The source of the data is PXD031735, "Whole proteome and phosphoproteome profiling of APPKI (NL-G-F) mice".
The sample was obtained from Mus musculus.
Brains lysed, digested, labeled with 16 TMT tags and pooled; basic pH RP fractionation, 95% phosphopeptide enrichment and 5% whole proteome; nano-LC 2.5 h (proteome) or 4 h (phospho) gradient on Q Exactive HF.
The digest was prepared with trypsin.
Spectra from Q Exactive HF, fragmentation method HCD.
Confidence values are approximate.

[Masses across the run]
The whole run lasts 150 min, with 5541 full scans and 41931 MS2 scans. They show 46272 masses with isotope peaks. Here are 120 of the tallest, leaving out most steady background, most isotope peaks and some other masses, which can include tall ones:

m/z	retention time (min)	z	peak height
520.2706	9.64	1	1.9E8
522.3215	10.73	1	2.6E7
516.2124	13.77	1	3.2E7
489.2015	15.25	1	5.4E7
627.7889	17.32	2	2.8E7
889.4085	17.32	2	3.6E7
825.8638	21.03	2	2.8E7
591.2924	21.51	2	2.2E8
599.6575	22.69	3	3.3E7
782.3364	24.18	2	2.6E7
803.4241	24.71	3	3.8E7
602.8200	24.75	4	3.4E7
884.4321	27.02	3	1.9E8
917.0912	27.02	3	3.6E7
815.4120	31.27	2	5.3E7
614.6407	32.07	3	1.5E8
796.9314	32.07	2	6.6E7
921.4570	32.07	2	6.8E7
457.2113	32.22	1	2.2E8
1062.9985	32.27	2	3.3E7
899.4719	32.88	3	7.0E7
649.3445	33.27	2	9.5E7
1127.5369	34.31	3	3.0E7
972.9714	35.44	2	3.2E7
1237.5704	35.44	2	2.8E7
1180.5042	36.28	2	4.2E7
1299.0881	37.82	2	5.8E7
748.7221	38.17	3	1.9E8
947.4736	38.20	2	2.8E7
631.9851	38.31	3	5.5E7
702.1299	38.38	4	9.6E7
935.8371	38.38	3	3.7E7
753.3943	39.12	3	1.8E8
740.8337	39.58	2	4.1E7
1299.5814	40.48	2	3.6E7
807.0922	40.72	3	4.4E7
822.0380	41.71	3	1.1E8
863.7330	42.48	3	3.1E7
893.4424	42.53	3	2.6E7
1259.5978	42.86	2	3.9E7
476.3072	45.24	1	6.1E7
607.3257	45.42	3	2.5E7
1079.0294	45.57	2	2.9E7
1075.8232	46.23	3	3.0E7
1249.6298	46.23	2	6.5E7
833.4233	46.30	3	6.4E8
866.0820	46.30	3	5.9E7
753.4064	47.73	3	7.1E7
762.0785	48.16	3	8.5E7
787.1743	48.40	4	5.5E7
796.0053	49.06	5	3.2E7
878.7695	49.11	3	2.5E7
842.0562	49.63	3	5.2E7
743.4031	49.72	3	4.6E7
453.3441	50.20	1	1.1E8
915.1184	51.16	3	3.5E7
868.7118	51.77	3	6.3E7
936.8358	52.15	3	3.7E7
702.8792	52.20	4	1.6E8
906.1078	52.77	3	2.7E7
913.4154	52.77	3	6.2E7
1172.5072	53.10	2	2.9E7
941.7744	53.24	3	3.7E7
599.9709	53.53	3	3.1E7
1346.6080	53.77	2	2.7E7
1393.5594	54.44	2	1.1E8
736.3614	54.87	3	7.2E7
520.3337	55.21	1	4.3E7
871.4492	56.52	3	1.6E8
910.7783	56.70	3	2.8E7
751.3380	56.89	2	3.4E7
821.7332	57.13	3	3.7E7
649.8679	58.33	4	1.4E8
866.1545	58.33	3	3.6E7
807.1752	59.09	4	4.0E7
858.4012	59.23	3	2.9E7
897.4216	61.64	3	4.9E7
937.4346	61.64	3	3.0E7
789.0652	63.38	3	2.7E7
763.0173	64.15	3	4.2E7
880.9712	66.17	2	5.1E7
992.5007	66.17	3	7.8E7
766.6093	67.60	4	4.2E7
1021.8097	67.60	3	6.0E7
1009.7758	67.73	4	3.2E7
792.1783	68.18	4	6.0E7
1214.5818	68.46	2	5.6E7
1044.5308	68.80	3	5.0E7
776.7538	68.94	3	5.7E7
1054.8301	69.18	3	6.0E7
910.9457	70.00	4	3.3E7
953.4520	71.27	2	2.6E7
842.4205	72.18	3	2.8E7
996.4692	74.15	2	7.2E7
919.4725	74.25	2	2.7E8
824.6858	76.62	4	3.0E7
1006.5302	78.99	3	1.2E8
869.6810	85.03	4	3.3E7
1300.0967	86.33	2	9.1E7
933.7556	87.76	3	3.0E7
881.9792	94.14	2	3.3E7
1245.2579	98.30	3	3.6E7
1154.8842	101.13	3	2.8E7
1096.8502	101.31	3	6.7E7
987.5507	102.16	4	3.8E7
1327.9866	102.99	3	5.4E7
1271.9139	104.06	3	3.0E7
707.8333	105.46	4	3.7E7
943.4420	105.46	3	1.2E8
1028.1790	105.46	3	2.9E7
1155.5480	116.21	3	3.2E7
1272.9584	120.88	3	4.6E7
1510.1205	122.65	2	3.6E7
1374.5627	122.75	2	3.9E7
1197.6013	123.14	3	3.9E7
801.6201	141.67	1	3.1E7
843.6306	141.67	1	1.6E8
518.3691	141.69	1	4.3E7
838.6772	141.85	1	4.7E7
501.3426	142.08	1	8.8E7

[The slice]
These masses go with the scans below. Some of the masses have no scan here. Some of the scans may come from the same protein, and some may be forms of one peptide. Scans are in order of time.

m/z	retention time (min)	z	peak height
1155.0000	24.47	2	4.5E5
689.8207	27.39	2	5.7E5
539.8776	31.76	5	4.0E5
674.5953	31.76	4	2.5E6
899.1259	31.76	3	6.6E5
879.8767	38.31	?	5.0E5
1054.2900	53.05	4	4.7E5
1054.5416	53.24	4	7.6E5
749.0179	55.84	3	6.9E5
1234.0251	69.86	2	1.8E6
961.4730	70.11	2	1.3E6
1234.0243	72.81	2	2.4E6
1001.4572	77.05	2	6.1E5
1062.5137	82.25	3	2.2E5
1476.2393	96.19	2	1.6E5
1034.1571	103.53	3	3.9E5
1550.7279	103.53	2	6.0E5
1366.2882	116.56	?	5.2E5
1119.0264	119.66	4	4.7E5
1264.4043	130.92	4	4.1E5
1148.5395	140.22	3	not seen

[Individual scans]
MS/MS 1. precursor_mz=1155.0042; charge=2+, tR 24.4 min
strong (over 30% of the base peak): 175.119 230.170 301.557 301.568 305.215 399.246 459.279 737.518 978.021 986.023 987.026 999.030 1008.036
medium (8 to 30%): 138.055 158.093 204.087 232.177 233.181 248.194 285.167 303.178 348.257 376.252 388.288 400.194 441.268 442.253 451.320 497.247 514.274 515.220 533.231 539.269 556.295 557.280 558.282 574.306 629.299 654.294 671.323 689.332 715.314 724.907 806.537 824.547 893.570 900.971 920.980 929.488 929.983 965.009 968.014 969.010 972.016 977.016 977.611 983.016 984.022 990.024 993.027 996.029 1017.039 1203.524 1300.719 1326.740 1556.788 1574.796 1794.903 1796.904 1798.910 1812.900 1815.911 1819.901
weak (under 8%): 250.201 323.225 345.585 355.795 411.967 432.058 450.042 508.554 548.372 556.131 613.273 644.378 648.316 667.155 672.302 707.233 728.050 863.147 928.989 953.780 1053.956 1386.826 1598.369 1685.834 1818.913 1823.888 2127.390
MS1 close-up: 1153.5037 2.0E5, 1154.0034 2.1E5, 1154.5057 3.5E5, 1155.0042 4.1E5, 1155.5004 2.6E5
Putative peptide: not identified

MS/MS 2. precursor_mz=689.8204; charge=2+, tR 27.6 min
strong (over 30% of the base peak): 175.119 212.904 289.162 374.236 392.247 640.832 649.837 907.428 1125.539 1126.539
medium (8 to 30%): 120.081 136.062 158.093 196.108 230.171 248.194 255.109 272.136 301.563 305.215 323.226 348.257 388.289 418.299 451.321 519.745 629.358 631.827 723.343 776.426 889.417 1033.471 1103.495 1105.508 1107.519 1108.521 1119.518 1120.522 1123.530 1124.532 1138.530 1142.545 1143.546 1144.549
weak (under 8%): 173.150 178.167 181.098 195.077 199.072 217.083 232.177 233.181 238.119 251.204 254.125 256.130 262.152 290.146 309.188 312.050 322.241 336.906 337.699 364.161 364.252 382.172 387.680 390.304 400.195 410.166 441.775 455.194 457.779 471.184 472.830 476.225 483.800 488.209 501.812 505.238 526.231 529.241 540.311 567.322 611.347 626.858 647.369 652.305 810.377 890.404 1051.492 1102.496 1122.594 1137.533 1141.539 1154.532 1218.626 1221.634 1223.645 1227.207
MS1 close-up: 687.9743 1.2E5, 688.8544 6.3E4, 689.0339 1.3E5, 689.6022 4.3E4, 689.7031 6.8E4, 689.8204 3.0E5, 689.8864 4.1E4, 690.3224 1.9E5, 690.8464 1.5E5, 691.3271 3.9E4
Putative peptide: [TMTpro]-S[Phospho]PSAFSENR
Estimated probability: 0.99
Source protein: Rab11 family-interacting protein 2 (Rab11fip2, G3XA57)
Ion assignments:
- imm(F), 120.081
- y1-NH3+, 158.093
- y1+, 175.119
- int(PSA-H2O), 238.119
- int(PSA), 256.130
- y2-NH3+, 272.136
- y2+, 289.162
- whole tag, 305.215
- y3-H2O+, 400.195
- y4-NH3+, 488.209
- y4+, 505.238
- b4-H3PO4+, 629.358
- p-H3PO4++, 640.832
- y5+, 652.305
- y6+, 723.343
- b5-H3PO4+, 776.426
- y7+, 810.377
- y8-H2O+, 889.417
- y8-NH3+, 890.404
- y8+, 907.428

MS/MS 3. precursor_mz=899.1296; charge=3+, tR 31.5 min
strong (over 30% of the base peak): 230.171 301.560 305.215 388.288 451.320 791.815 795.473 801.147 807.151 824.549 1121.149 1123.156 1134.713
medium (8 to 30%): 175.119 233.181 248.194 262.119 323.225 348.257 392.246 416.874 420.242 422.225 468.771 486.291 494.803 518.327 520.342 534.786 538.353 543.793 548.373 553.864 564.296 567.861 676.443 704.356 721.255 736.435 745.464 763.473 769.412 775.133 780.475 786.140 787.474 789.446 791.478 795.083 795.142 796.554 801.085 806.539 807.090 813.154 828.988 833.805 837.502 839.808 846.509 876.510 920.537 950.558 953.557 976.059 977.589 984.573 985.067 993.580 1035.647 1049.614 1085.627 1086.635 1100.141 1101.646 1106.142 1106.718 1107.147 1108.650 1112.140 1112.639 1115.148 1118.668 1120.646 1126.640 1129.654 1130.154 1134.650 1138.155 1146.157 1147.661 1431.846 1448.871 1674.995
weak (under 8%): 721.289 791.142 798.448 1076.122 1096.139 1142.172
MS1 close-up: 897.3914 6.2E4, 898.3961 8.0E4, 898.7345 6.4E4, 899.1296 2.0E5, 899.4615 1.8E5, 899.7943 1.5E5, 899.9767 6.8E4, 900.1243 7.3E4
Putative peptide: [TMTpro]-SK[TMTpro]PNVPAES[Phospho]RS[Phospho]RS[Phospho]K[TMTpro]
Estimated probability: 0.90
Source protein: Serine/arginine-rich splicing factor 4 (Srsf4, Q8VE97)
Ion assignments:
- whole tag, 305.215
- b1+, 392.246
- y4-H3PO4++, 422.225
- y1+, 451.320
- b4++, 518.327
- y2-H3PO4+, 520.342
- b5++, 567.861
- y3-H3PO4+, 676.443
- a2+, 796.554
- b2-H2O+, 806.539
- b2+, 824.549
- b10-H3PO4++, 828.988
- b4+, 1035.647
- a5+, 1106.718
- b5+, 1134.713
- b8+, 1431.846

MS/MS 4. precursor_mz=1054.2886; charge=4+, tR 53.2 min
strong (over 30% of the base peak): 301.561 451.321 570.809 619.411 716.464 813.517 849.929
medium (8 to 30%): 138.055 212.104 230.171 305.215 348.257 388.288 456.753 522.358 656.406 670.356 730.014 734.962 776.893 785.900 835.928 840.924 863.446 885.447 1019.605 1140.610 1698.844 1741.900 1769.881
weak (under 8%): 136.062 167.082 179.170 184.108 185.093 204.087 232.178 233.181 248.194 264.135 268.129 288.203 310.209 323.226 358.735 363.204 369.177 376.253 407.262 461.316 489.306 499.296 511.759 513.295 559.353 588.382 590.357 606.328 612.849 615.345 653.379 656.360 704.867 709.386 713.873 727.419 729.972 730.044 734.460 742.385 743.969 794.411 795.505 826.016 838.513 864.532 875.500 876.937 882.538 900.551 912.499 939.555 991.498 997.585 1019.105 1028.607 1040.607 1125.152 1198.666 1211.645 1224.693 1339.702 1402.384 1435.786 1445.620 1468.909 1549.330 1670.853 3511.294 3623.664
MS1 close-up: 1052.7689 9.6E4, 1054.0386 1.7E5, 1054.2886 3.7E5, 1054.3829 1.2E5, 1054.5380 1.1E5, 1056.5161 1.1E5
Putative peptide: [TMTpro]-REHANIDAQSGSQAPNPSTTIS[Phospho]PGK[TMTpro]S[Phospho]PPPAK[TMTpro] at M+1
Estimated probability: 0.60
Next best: [TMTpro]-REHANIDAQSGSQAPNPS[Phospho]TTISPGK[TMTpro]S[Phospho]PPPAK[TMTpro] at M+1 0.10; [TMTpro]-REHANIDAQSGSQAPNPSTT[Phospho]ISPGK[TMTpro]S[Phospho]PPPAK[TMTpro] at M+1 0.10; [TMTpro]-REHANIDAQSGSQAPNPST[Phospho]TISPGK[TMTpro]S[Phospho]PPPAK[TMTpro] at M+1 0.10
The site of the modification is ambiguous.
Source protein: NAD-dependent protein deacetylase sirtuin-2 (Sirt2, Q8VDQ8)
Ion assignments (top candidate):
- int(PS-H2O), 167.082
- int(PN-CO), 184.108
- int(PS), 185.093
- int(PN), 212.104
- whole tag, 305.215
- y3++, 310.209
- y4++, 358.735
- int(PPPA), 363.204
- y5++, 407.262
- y1+, 451.321
- b5++, 456.753
- b1+, 461.316
- b6++, 513.295
- y2+, 522.358
- b7++, 570.809
- b2+, 590.357
- b8++, 606.328
- y3+, 619.411
- b9++, 670.356
- b10-H2O++, 704.867
- b10++, 713.873
- y4+, 716.464
- b3+, 727.419
- y9-H3PO4++, 734.962
- b11++, 742.385
- b12-H2O++, 776.893
- b12++, 785.900
- int(K[TMTpro]S[Phospho]PP), 794.411
- y5+, 813.517
- b13-H2O++, 840.924
- b13++, 849.929
- b14-NH3++, 876.937
- y6-H3PO4+, 882.538
- b14++, 885.447
- b5+, 912.499
- b7+, 1140.610
- b8+, 1211.645
- b9+, 1339.702
- y9-H3PO4+, 1468.909
- a13+, 1670.853
- b13+, 1698.844
- a14+, 1741.900
- b14+, 1769.881

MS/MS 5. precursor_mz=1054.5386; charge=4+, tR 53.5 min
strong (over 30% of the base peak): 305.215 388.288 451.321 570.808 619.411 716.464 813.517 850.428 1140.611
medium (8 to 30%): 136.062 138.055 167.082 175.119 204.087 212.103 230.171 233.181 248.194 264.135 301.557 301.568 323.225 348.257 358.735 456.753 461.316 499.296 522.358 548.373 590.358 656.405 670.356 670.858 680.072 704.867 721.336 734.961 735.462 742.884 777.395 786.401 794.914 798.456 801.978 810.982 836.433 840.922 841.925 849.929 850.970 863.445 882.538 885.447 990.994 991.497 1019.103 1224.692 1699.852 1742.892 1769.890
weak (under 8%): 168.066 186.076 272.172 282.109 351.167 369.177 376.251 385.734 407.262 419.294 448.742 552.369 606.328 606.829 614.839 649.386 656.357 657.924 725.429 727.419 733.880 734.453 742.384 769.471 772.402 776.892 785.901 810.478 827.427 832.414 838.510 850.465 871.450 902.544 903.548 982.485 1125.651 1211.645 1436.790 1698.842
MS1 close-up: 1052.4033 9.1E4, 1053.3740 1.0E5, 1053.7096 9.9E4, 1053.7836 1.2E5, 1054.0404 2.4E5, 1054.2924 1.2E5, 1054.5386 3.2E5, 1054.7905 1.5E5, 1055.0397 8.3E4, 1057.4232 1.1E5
Putative peptide: [TMTpro]-REHANIDAQSGSQAPNPSTTIS[Phospho]PGK[TMTpro]S[Phospho]PPPAK[TMTpro] at M+2
Estimated probability: 0.55
Next best: [TMTpro]-REHANIDAQSGSQAPNPS[Phospho]TTISPGK[TMTpro]S[Phospho]PPPAK[TMTpro] at M+2 0.15; [TMTpro]-REHANIDAQSGSQAPNPSTT[Phospho]ISPGK[TMTpro]S[Phospho]PPPAK[TMTpro] at M+2 0.10; [TMTpro]-REHANIDAQSGSQAPNPST[Phospho]TISPGK[TMTpro]S[Phospho]PPPAK[TMTpro] at M+2 0.10
The site of the modification is ambiguous.
Source protein: NAD-dependent protein deacetylase sirtuin-2 (Sirt2, Q8VDQ8)
Ion assignments (top candidate):
- int(PN), 212.103
- whole tag, 305.215
- y4++, 358.735
- y5++, 407.262
- y1+, 451.321
- b5++, 456.753
- b1+, 461.316
- y2+, 522.358
- b7++, 570.808
- b2+, 590.358
- b8++, 606.328
- b8++ isotope, 606.829
- y3+, 619.411
- y7-H3PO4++, 657.924
- b9++, 670.356
- b9++ isotope, 670.858
- b10-H2O++, 704.867
- y4+, 716.464
- b3+, 727.419
- y9-H3PO4++, 734.961
- y9-H3PO4++ isotope, 735.462
- b11++, 742.384
- b11++ isotope, 742.884
- b12-H2O++, 776.892
- b12-H2O++ isotope, 777.395
- b12++, 785.901
- b12++ isotope, 786.401
- b4+, 798.456
- y5+, 813.517
- b21+++, 827.427
- b13-H2O++, 840.922
- b13++, 849.929
- b13++ isotope, 850.428
- y6-H3PO4+, 882.538
- b14++, 885.447
- b16-NH3++, 982.485
- b16++, 990.994
- b16++ isotope, 991.497
- b7+, 1140.611
- b8+, 1211.645
- b13+, 1698.842
- b13+ isotope, 1699.852
- b14+, 1769.890

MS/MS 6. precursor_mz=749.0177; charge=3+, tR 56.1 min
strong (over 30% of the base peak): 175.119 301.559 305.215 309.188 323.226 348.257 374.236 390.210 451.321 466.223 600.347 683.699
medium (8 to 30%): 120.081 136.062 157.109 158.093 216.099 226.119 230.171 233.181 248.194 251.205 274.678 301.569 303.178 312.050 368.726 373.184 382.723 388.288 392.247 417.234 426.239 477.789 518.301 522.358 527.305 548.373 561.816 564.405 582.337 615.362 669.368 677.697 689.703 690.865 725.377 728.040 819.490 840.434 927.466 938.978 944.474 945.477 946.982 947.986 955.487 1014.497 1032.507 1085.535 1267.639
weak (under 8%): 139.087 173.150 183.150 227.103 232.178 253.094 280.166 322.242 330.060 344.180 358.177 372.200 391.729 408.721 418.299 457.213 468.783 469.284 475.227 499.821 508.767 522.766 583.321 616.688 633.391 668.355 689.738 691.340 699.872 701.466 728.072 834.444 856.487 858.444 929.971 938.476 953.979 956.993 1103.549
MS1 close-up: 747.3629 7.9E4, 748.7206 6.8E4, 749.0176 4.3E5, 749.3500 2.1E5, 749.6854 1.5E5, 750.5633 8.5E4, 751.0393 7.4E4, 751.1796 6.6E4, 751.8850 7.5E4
Putative peptide: [TMTpro]-SRS[Phospho]FSLASSGNS[Phospho]PISQR
Estimated probability: 0.95
Source protein: Oxysterol-binding protein-related protein 11 (Osbpl11, Q8CI95)
Ion assignments:
- imm(F), 120.081
- y1-H2O+, 157.109
- y1-NH3+, 158.093
- y1+, 175.119
- b2++, 274.678
- y2+, 303.178
- whole tag, 305.215
- b3-H3PO4++, 309.188
- b3++, 358.177
- y3-H2O+, 372.200
- y3-NH3+, 373.184
- b4-H3PO4++, 382.723
- y3+, 390.210
- b1+, 392.247
- b5-H3PO4++, 426.239
- b5-H2O++, 466.223
- b5++, 475.227
- b7-H3PO4++, 518.301
- b6-H2O++, 522.766
- b8-H3PO4++, 561.816
- y5-H2O+, 582.337
- y5-NH3+, 583.321
- y5+, 600.347
- y6-H3PO4+, 669.368
- b11-H3PO4++, 690.865
- y8-H3PO4+, 840.434
- y9-H3PO4+, 927.466
- y10-H3PO4+, 1014.497
- y11-H3PO4+, 1085.535

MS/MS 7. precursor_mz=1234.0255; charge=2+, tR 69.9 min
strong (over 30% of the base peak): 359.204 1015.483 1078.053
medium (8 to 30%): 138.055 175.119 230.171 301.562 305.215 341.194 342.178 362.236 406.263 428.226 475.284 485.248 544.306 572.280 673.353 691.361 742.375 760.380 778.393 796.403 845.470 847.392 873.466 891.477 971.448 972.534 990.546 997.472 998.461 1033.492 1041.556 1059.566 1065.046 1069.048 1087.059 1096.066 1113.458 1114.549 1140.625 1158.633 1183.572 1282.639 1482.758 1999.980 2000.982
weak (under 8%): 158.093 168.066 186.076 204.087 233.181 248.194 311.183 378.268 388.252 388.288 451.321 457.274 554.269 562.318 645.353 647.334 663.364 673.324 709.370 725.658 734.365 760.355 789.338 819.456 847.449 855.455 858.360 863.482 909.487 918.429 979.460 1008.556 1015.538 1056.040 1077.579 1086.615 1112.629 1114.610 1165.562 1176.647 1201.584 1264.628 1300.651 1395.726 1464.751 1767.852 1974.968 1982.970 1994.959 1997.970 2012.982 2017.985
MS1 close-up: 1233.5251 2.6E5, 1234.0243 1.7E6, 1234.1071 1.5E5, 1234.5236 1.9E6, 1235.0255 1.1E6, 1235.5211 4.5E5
Putative peptide: [TMTpro]-TSSESIVS[Phospho]VPAS[Phospho]STSGS[Phospho]PSR
Estimated probability: 0.85
Next best: [TMTpro]-TSSESIVS[Phospho]VPASS[Phospho]TSGS[Phospho]PSR 0.10
The site of the modification is ambiguous.
Source protein: Actin-binding LIM protein 2 (Ablim2, Q8BL65)
Ion assignments (top candidate):
- y1-NH3+, 158.093
- y1+, 175.119
- whole tag, 305.215
- y3-H2O+, 341.194
- y3-NH3+, 342.178
- y3+, 359.204
- a1+, 378.268
- b1+, 406.263
- y4-H3PO4+, 428.226
- b2-H2O+, 475.284
- y5-H3PO4+, 485.248
- b3-H2O+, 562.318
- y6-H3PO4+, 572.280
- y7-H3PO4+, 673.324
- b4-H2O+, 691.361
- b4+, 709.370
- y8-H3PO4+, 760.355
- b5-H2O+, 778.393
- b5+, 796.403
- b6-H2O+, 891.477
- b6+, 909.487
- b7-H2O+, 990.546
- b7+, 1008.556
- b8-H3PO4+, 1077.579
- b9-H3PO4+, 1176.647

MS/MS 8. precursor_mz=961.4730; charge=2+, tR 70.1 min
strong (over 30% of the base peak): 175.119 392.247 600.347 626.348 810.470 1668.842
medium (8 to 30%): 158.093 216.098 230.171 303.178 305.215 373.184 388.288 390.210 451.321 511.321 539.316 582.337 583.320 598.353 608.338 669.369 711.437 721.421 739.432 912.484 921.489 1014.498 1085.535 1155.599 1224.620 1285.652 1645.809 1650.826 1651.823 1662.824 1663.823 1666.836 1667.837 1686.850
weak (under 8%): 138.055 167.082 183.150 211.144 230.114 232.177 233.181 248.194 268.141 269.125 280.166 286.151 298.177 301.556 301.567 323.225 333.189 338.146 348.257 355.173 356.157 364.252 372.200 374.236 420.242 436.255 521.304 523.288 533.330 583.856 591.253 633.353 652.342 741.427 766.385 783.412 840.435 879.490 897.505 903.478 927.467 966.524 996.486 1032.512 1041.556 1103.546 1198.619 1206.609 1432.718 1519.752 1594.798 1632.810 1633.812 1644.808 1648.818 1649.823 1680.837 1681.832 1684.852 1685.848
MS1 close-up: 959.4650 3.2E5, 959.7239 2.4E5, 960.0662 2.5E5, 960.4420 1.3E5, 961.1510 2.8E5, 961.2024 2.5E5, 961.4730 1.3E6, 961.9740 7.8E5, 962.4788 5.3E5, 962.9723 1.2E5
Compared with scan 6, the neutral mass is about 323.10 Da lighter. Shared peaks include scan 6's b1+, y1+, y2+, y3+ and y5+.
Putative peptide: [TMTpro]-SFSLASSGNS[Phospho]PISQR
Estimated probability: 0.99
Source protein: Oxysterol-binding protein-related protein 11 (Osbpl11, Q8CI95)
Ion assignments:
- y1-NH3+, 158.093
- y1+, 175.119
- int(PI-CO), 183.150
- int(PI), 211.144
- int(SQ), 216.098
- int(PIS-H2O), 280.166
- y2-NH3+, 286.151
- int(PIS), 298.177
- y2+, 303.178
- whole tag, 305.215
- a1+, 364.252
- y3-H2O+, 372.200
- y3-NH3+, 373.184
- y3+, 390.210
- b1+, 392.247
- a2+, 511.321
- b2-H2O+, 521.304
- b2+, 539.316
- y5-H2O+, 582.337
- y5-NH3+, 583.320
- a3+, 598.353
- y5+, 600.347
- b3-H2O+, 608.338
- b3+, 626.348
- y6-H3PO4+, 669.369
- a4+, 711.437
- b4-H2O+, 721.421
- b4+, 739.432
- y7-H3PO4+, 783.412
- b5+, 810.470
- y8-H3PO4+, 840.435
- b6-H2O+, 879.490
- b6+, 897.505
- p-H3PO4++, 912.484
- y9-H3PO4+, 927.467
- b7-H2O+, 966.524
- y10-H3PO4+, 1014.498
- b8+, 1041.556
- y11-H3PO4+, 1085.535
- b9+, 1155.599
- y12-H3PO4+, 1198.619
- b10-H3PO4+, 1224.620
- y13-H3PO4+, 1285.652
- y14-H3PO4+, 1432.718

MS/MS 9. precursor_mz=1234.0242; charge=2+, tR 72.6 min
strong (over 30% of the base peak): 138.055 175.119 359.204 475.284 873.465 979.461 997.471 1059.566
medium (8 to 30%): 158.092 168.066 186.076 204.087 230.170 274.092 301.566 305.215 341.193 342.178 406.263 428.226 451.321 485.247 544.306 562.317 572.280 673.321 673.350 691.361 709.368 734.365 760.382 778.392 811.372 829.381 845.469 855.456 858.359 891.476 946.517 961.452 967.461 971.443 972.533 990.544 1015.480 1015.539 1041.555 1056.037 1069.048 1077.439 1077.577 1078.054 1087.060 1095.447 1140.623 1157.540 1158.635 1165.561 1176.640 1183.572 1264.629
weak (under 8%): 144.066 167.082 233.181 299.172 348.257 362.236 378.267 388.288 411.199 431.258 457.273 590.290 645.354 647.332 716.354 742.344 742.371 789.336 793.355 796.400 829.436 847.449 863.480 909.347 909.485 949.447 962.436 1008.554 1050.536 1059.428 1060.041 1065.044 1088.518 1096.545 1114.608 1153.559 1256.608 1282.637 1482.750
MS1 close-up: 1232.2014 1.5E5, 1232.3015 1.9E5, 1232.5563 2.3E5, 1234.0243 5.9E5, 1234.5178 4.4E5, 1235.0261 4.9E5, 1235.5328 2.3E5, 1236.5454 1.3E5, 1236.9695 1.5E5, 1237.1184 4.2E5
The same precursor as scan 7, but 3 min later. A modification may sit on another residue here, which would move the fragments between the two sites. Recurring here: that scan's b1+, b4+, b5+, b6+, b7+, y1+ and y3+.
Putative peptide: [TMTpro]-TSSESIVS[Phospho]VPASS[Phospho]TSGS[Phospho]PSR
Estimated probability: 0.65
Next best: [TMTpro]-TSSESIVS[Phospho]VPAS[Phospho]STSGS[Phospho]PSR 0.35
The site of the modification is ambiguous.
Source protein: Actin-binding LIM protein 2 (Ablim2, Q8BL65)
Ion assignments (top candidate):
- y1-NH3+, 158.092
- y1+, 175.119
- whole tag, 305.215
- y3-H2O+, 341.193
- y3-NH3+, 342.178
- y3+, 359.204
- a1+, 378.267
- b1+, 406.263
- y4-H3PO4+, 428.226
- b2-H2O+, 475.284
- y5-H3PO4+, 485.247
- b3-H2O+, 562.317
- y6-H3PO4+, 572.280
- y7-H3PO4+, 673.321
- b4-H2O+, 691.361
- b4+, 709.368
- b5-H2O+, 778.392
- b5+, 796.400
- b6-H2O+, 891.476
- b6+, 909.485
- b7-H2O+, 990.544
- b7+, 1008.554
- b8-H3PO4+, 1077.577
- y11-H3PO4+, 1095.447
- b8-H2O+, 1157.540
- b9-H3PO4+, 1176.640
- b9-H2O+, 1256.608

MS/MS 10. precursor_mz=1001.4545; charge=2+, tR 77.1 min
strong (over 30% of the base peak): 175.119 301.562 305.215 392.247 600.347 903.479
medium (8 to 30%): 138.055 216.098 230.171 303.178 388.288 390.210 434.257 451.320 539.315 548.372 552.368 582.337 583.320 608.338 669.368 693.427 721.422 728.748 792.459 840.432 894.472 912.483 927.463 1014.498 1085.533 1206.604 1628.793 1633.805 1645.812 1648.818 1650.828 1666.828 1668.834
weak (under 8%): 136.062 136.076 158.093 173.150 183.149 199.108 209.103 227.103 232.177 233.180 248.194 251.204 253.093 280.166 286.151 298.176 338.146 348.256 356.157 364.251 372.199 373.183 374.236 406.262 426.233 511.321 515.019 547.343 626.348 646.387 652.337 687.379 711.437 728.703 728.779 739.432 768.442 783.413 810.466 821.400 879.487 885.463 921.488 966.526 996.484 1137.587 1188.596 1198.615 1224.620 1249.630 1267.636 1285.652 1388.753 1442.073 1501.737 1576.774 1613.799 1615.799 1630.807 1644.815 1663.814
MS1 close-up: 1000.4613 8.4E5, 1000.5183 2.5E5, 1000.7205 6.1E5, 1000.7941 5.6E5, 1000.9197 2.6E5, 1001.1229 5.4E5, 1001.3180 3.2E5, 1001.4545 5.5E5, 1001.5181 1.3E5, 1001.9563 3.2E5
Compared with scan 8, the neutral mass is about 79.96 Da heavier. The peaks in common include scan 8's b1+, b2+, y1+, y2+, y3+ and y5+.
Putative peptide: [TMTpro]-SFS[Phospho]LASSGNS[Phospho]PISQR
Estimated probability: 0.95
Source protein: Oxysterol-binding protein-related protein 11 (Osbpl11, Q8CI95)
Ion assignments:
- y1-NH3+, 158.093
- y1+, 175.119
- int(PIS-H2O), 280.166
- y2-NH3+, 286.151
- int(PIS), 298.176
- y2+, 303.178
- whole tag, 305.215
- a1+, 364.251
- y3-H2O+, 372.199
- y3-NH3+, 373.183
- y3+, 390.210
- b1+, 392.247
- int(PISQ), 426.233
- a2+, 511.321
- b2+, 539.315
- y5-H2O+, 582.337
- y5-NH3+, 583.320
- y5+, 600.347
- b3-H3PO4+, 608.338
- y6-H3PO4+, 669.368
- b4-H3PO4+, 721.422
- y7-H3PO4+, 783.413
- b5-H3PO4+, 792.459
- y8-H3PO4+, 840.432
- b6-H3PO4+, 879.487
- y9-H3PO4+, 927.463
- b7-H3PO4+, 966.526
- y10-H3PO4+, 1014.498
- y11-H3PO4+, 1085.533
- b9-H3PO4+, 1137.587
- y12-H3PO4+, 1198.615

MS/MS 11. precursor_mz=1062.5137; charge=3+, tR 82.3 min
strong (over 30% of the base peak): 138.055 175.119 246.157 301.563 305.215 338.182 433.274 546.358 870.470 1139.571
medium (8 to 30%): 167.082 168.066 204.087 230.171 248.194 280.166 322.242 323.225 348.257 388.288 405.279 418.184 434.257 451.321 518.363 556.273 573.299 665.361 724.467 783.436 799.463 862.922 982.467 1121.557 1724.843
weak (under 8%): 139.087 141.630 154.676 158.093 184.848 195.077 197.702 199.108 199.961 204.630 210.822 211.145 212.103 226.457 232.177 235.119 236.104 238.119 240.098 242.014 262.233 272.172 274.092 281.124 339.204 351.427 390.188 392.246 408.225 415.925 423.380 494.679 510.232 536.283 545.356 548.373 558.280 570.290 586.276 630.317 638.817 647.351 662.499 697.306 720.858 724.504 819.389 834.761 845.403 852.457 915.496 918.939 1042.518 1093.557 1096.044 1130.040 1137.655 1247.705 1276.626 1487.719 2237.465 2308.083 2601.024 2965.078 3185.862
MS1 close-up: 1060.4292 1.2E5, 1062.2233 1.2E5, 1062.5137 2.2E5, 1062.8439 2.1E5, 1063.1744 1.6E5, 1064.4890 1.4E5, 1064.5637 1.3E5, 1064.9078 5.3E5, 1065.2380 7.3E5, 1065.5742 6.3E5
Putative peptide: [TMTpro]-QIPSS[Phospho]PLQQPAS[Phospho]PNHPGDSPLPTEAR
Estimated probability: 0.80
Next best: [TMTpro]-QIPS[Phospho]SPLQQPAS[Phospho]PNHPGDSPLPTEAR 0.10
The site of the modification is ambiguous.
Source protein: Archvillin (Svil, Q8K4L2)
Ion assignments (top candidate):
- y1-NH3+, 158.093
- y1+, 175.119
- int(PT), 199.108
- int(IP), 211.145
- int(PN), 212.103
- int(HP), 235.119
- y2+, 246.157
- whole tag, 305.215
- int(PLQ), 339.204
- a1+, 405.279
- b1+, 433.274
- a2+, 518.363
- b2+, 546.358
- y5-NH3+, 556.273
- y11++, 570.290
- y5+, 573.299
- y12++, 638.817
- y7+, 783.436
- b5-H3PO4+, 799.463
- y8-H2O+, 852.457
- y17-H3PO4++, 862.922
- y8+, 870.470
- y10+, 1042.518
- y21-H3PO4++, 1096.044
- y11-H2O+, 1121.557
- b8-H3PO4+, 1137.655
- y11+, 1139.571
- y12+, 1276.626
- y14+, 1487.719
- y17-H3PO4+, 1724.843

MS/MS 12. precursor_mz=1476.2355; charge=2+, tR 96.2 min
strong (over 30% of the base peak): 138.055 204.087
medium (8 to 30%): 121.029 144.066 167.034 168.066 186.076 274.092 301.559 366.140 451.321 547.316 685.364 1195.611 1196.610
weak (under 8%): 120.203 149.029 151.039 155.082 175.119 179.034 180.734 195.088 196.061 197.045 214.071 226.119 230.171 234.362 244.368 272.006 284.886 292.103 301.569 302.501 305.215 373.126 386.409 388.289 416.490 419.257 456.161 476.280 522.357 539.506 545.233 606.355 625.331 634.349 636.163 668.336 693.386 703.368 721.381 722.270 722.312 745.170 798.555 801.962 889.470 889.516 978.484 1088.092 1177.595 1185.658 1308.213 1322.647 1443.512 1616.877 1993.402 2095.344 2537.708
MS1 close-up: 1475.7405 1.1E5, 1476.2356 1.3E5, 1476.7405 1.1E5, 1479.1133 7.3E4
Putative peptide: [TMTpro]-GGGASSPAPVVFTVGS[Phospho]PPSGATPPQSTR at M+1
Estimated probability: 0.65
Next best: [TMTpro]-GGGASSPAPVVFT[Phospho]VGSPPSGATPPQSTR at M+1 0.20; another sequence or form 0.15
The site of the modification is ambiguous.
Source protein: Serine/threonine-protein kinase (Ulk1, Q6PB82)
Ion assignments (top candidate):
- y1+, 175.119
- whole tag, 305.215
- b2+, 419.257
- b3+, 476.280
- b4+, 547.316
- a5+, 606.355
- b5+, 634.349
- y6-NH3+, 668.336
- y6+, 685.364
- a6+, 693.386
- b6-H2O+, 703.368
- b6+, 721.381
- b8+, 889.470
- y12-H2O+, 1177.595
- y12+, 1195.611
- y12+ isotope, 1196.610

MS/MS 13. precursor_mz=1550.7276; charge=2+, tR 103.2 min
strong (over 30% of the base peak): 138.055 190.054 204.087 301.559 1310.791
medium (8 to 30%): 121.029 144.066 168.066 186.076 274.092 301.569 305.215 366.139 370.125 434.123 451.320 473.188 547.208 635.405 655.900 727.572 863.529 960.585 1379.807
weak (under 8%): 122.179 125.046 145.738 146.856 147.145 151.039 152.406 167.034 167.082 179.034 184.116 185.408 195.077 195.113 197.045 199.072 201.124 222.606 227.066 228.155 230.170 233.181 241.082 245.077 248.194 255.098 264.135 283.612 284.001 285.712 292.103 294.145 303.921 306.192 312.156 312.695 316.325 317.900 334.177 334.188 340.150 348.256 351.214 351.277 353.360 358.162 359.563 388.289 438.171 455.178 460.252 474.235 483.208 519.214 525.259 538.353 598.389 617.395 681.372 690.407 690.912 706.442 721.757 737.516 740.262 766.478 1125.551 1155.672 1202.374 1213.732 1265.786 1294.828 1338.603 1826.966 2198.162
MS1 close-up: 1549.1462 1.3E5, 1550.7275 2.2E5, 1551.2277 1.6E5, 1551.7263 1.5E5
Putative peptide: [Acetyl]-M[Oxidation]EDIDQSSLVSSSADS[Phospho]PPRPPPAFK[TMTpro]
Estimated probability: 0.99
Source protein: Reticulon-4 (Rtn4, Q99P72)
Ion assignments:
- b1+, 190.054
- b2-CH4SO+, 255.098
- whole tag, 305.215
- int(EDI-H2O), 340.150
- int(PPR), 351.214
- int(EDI), 358.162
- b3-CH4SO+, 370.125
- b3+, 434.123
- y1+, 451.320
- int(EDID), 473.188
- b4-CH4SO+, 483.208
- a4+, 519.214
- b4+, 547.208
- y2+, 598.389
- y4+, 766.478
- y5+, 863.529
- y6+, 960.585
- y8+, 1213.732
- y9+, 1310.791
- y10-H3PO4+, 1379.807
- y15-H3PO4+, 1826.966

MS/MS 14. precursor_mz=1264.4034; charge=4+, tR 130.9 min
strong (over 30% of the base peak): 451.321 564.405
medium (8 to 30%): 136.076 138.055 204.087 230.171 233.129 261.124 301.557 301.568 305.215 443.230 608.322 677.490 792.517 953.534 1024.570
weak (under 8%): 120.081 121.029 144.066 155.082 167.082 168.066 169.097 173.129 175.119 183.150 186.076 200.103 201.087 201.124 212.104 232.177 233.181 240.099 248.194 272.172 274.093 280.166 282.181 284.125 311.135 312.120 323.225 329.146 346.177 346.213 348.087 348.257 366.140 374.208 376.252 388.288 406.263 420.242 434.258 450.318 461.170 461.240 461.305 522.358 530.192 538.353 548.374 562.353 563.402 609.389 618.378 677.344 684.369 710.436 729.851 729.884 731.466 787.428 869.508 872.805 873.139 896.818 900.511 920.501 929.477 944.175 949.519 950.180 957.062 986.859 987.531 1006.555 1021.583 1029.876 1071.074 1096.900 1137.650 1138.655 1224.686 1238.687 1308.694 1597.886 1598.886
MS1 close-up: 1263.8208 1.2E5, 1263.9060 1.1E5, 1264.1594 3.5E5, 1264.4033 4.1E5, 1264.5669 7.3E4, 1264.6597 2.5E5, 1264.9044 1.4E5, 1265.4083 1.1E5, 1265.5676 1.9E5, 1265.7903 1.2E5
Putative peptide: [+304.2071]-TSDS[+79.9663]K[+304.2071]EEIK[+304.2071]EPESFNAAAQEAEAPYISIAC[+58.0055]DLIK[+304.2071] at M+2
Estimated probability: 0.80
Next best: another sequence or form 0.20
Source protein: Reticulon-4 (Rtn4, Q99P72), if the peptide is right
Ion assignments:
- imm(F), 120.081
- imm(Y), 136.076
- int(AP), 169.097
- int(IS-CO), 173.129
- int(AQ), 200.103
- int(EA), 201.087
- int(IS), 201.124
- int(PY-CO), 233.129
- int(PY), 261.124
- whole tag, 305.215
- int(AQE-H2O), 311.135
- int(AQE), 329.146
- int(AC[+58.0055]D), 348.087
- int(PYI), 374.208
- b1+, 406.263
- y1+, 451.321
- int(IAC[+58.0055]D), 461.170
- int(PYIS), 461.240
- int(K[+304.2071]E), 562.353
- y2+, 564.405
- b3+, 608.322
- b4-H3PO4+, 677.344
- y3+, 677.490
- b7-H3PO4++, 684.369
- y4+, 792.517
- y5+, 953.534
- b9-H3PO4++, 957.062
- y6-H2O+, 1006.555
- b10-H3PO4++, 1021.583
- y6+, 1024.570
- y7+, 1137.650
- y7+ isotope, 1138.655
- y8+, 1224.686
- b6-H3PO4+, 1238.687
- b15-H3PO4++, 1308.694
- y11+, 1597.886
- y11+ isotope, 1598.886

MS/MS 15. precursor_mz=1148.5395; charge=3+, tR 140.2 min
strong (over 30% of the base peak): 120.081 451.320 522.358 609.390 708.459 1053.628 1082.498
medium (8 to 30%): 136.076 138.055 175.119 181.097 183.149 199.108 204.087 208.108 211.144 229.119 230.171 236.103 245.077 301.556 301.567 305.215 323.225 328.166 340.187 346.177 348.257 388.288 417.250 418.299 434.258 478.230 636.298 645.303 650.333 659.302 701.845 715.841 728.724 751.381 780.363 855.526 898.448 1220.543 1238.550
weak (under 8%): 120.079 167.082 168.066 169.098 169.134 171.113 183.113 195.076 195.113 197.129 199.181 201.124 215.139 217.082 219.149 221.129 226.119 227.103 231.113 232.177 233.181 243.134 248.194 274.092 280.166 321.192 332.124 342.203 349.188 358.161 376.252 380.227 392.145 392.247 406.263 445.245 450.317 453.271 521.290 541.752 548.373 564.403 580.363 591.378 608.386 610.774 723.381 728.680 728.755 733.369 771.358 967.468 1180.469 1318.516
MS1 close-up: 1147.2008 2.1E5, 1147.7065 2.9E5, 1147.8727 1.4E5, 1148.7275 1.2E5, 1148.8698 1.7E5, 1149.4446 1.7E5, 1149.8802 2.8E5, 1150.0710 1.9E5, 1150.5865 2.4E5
Putative peptide: [TMTpro]-ESETFS[Phospho]DSS[Phospho]PIEIIDEFPTFVSAK[TMTpro]
Estimated probability: 0.85
Next best: [TMTpro]-ESETFS[Phospho]DS[Phospho]SPIEIIDEFPTFVSAK[TMTpro] 0.10
The site of the modification is ambiguous.
Source protein: Reticulon-4 (Rtn4, Q99P72)
Ion assignments (top candidate):
- imm(F), 120.081
- whole tag, 305.215
- int(FPT-H2O), 328.166
- int(PIE), 340.187
- int(IID), 342.203
- int(FPT), 346.177
- int(IDE), 358.161
- int(DEF), 392.145
- a1+, 406.263
- b1+, 434.258
- int(PTFV), 445.245
- y1+, 451.320
- int(PIEI), 453.271
- b2+, 521.290
- y2+, 522.358
- y3-H2O+, 591.378
- y3+, 609.390
- b3+, 650.333
- y4+, 708.459
- a4+, 723.381
- b4-H2O+, 733.369
- b4+, 751.381
- y5+, 855.526
- b5+, 898.448
- b6-H3PO4+, 967.468
- y7+, 1053.628
- b7-H3PO4+, 1082.498
- b7+, 1180.469

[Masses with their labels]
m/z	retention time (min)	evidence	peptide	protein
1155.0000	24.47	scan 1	unlabelled	-
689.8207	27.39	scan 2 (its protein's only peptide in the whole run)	[TMTpro]-S[Phospho]PSAFSENR	Rab11fip2 (rests on one peptide)
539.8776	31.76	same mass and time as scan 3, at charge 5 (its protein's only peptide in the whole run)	[TMTpro]-SK[TMTpro]PNVPAES[Phospho]RS[Phospho]RS[Phospho]K[TMTpro]	Srsf4 (rests on one peptide)
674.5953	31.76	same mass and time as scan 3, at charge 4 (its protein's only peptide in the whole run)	[TMTpro]-SK[TMTpro]PNVPAES[Phospho]RS[Phospho]RS[Phospho]K[TMTpro]	Srsf4 (rests on one peptide)
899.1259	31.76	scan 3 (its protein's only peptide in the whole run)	[TMTpro]-SK[TMTpro]PNVPAES[Phospho]RS[Phospho]RS[Phospho]K[TMTpro]	Srsf4 (rests on one peptide)
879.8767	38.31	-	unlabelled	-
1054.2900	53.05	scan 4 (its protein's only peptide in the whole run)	[TMTpro]-REHANIDAQSGSQAPNPSTTIS[Phospho]PGK[TMTpro]S[Phospho]PPPAK[TMTpro] at M+1 (site uncertain)	Sirt2 (rests on one peptide)
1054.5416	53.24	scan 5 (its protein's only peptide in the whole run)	[TMTpro]-REHANIDAQSGSQAPNPSTTIS[Phospho]PGK[TMTpro]S[Phospho]PPPAK[TMTpro] at M+2 (site uncertain)	Sirt2 (rests on one peptide)
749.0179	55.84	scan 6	[TMTpro]-SRS[Phospho]FSLASSGNS[Phospho]PISQR	Osbpl11
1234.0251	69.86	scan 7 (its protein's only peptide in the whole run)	[TMTpro]-TSSESIVS[Phospho]VPAS[Phospho]STSGS[Phospho]PSR (site uncertain)	Ablim2 (rests on one peptide)
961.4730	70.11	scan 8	[TMTpro]-SFSLASSGNS[Phospho]PISQR	Osbpl11
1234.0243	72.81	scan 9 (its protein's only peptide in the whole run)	[TMTpro]-TSSESIVS[Phospho]VPASS[Phospho]TSGS[Phospho]PSR (site uncertain)	Ablim2 (rests on one peptide)
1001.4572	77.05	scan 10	[TMTpro]-SFS[Phospho]LASSGNS[Phospho]PISQR	Osbpl11
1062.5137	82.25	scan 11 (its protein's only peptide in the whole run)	[TMTpro]-QIPSS[Phospho]PLQQPAS[Phospho]PNHPGDSPLPTEAR (site uncertain)	Svil (rests on one peptide)
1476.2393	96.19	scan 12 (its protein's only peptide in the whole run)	[TMTpro]-GGGASSPAPVVFTVGS[Phospho]PPSGATPPQSTR at M+1 (site uncertain)	Ulk1 (rests on one peptide)
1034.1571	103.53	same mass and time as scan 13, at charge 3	[Acetyl]-M[Oxidation]EDIDQSSLVSSSADS[Phospho]PPRPPPAFK[TMTpro]	Rtn4
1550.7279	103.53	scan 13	[Acetyl]-M[Oxidation]EDIDQSSLVSSSADS[Phospho]PPRPPPAFK[TMTpro]	Rtn4
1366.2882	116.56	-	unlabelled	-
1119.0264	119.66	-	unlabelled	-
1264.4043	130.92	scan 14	[+304.2071]-TSDS[+79.9663]K[+304.2071]EEIK[+304.2071]EPESFNAAAQEAEAPYISIAC[+58.0055]DLIK[+304.2071] at M+2 (uncertain)	Rtn4, if the peptide is right
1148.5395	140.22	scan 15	[TMTpro]-ESETFS[Phospho]DSS[Phospho]PIEIIDEFPTFVSAK[TMTpro] (site uncertain)	Rtn4

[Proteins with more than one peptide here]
- Scans 6, 8 and 10: 2 peptides of Oxysterol-binding protein-related protein 11 (Osbpl11, Q8CI95). These scans cover residues 175-191 of its 751 residues.
- Scans 13 and 15: 2 peptides of Reticulon-4 (Rtn4, Q99P72). These scans cover residues 1-25 and 831-854 of its 1162 residues. Scan 14 may belong here too.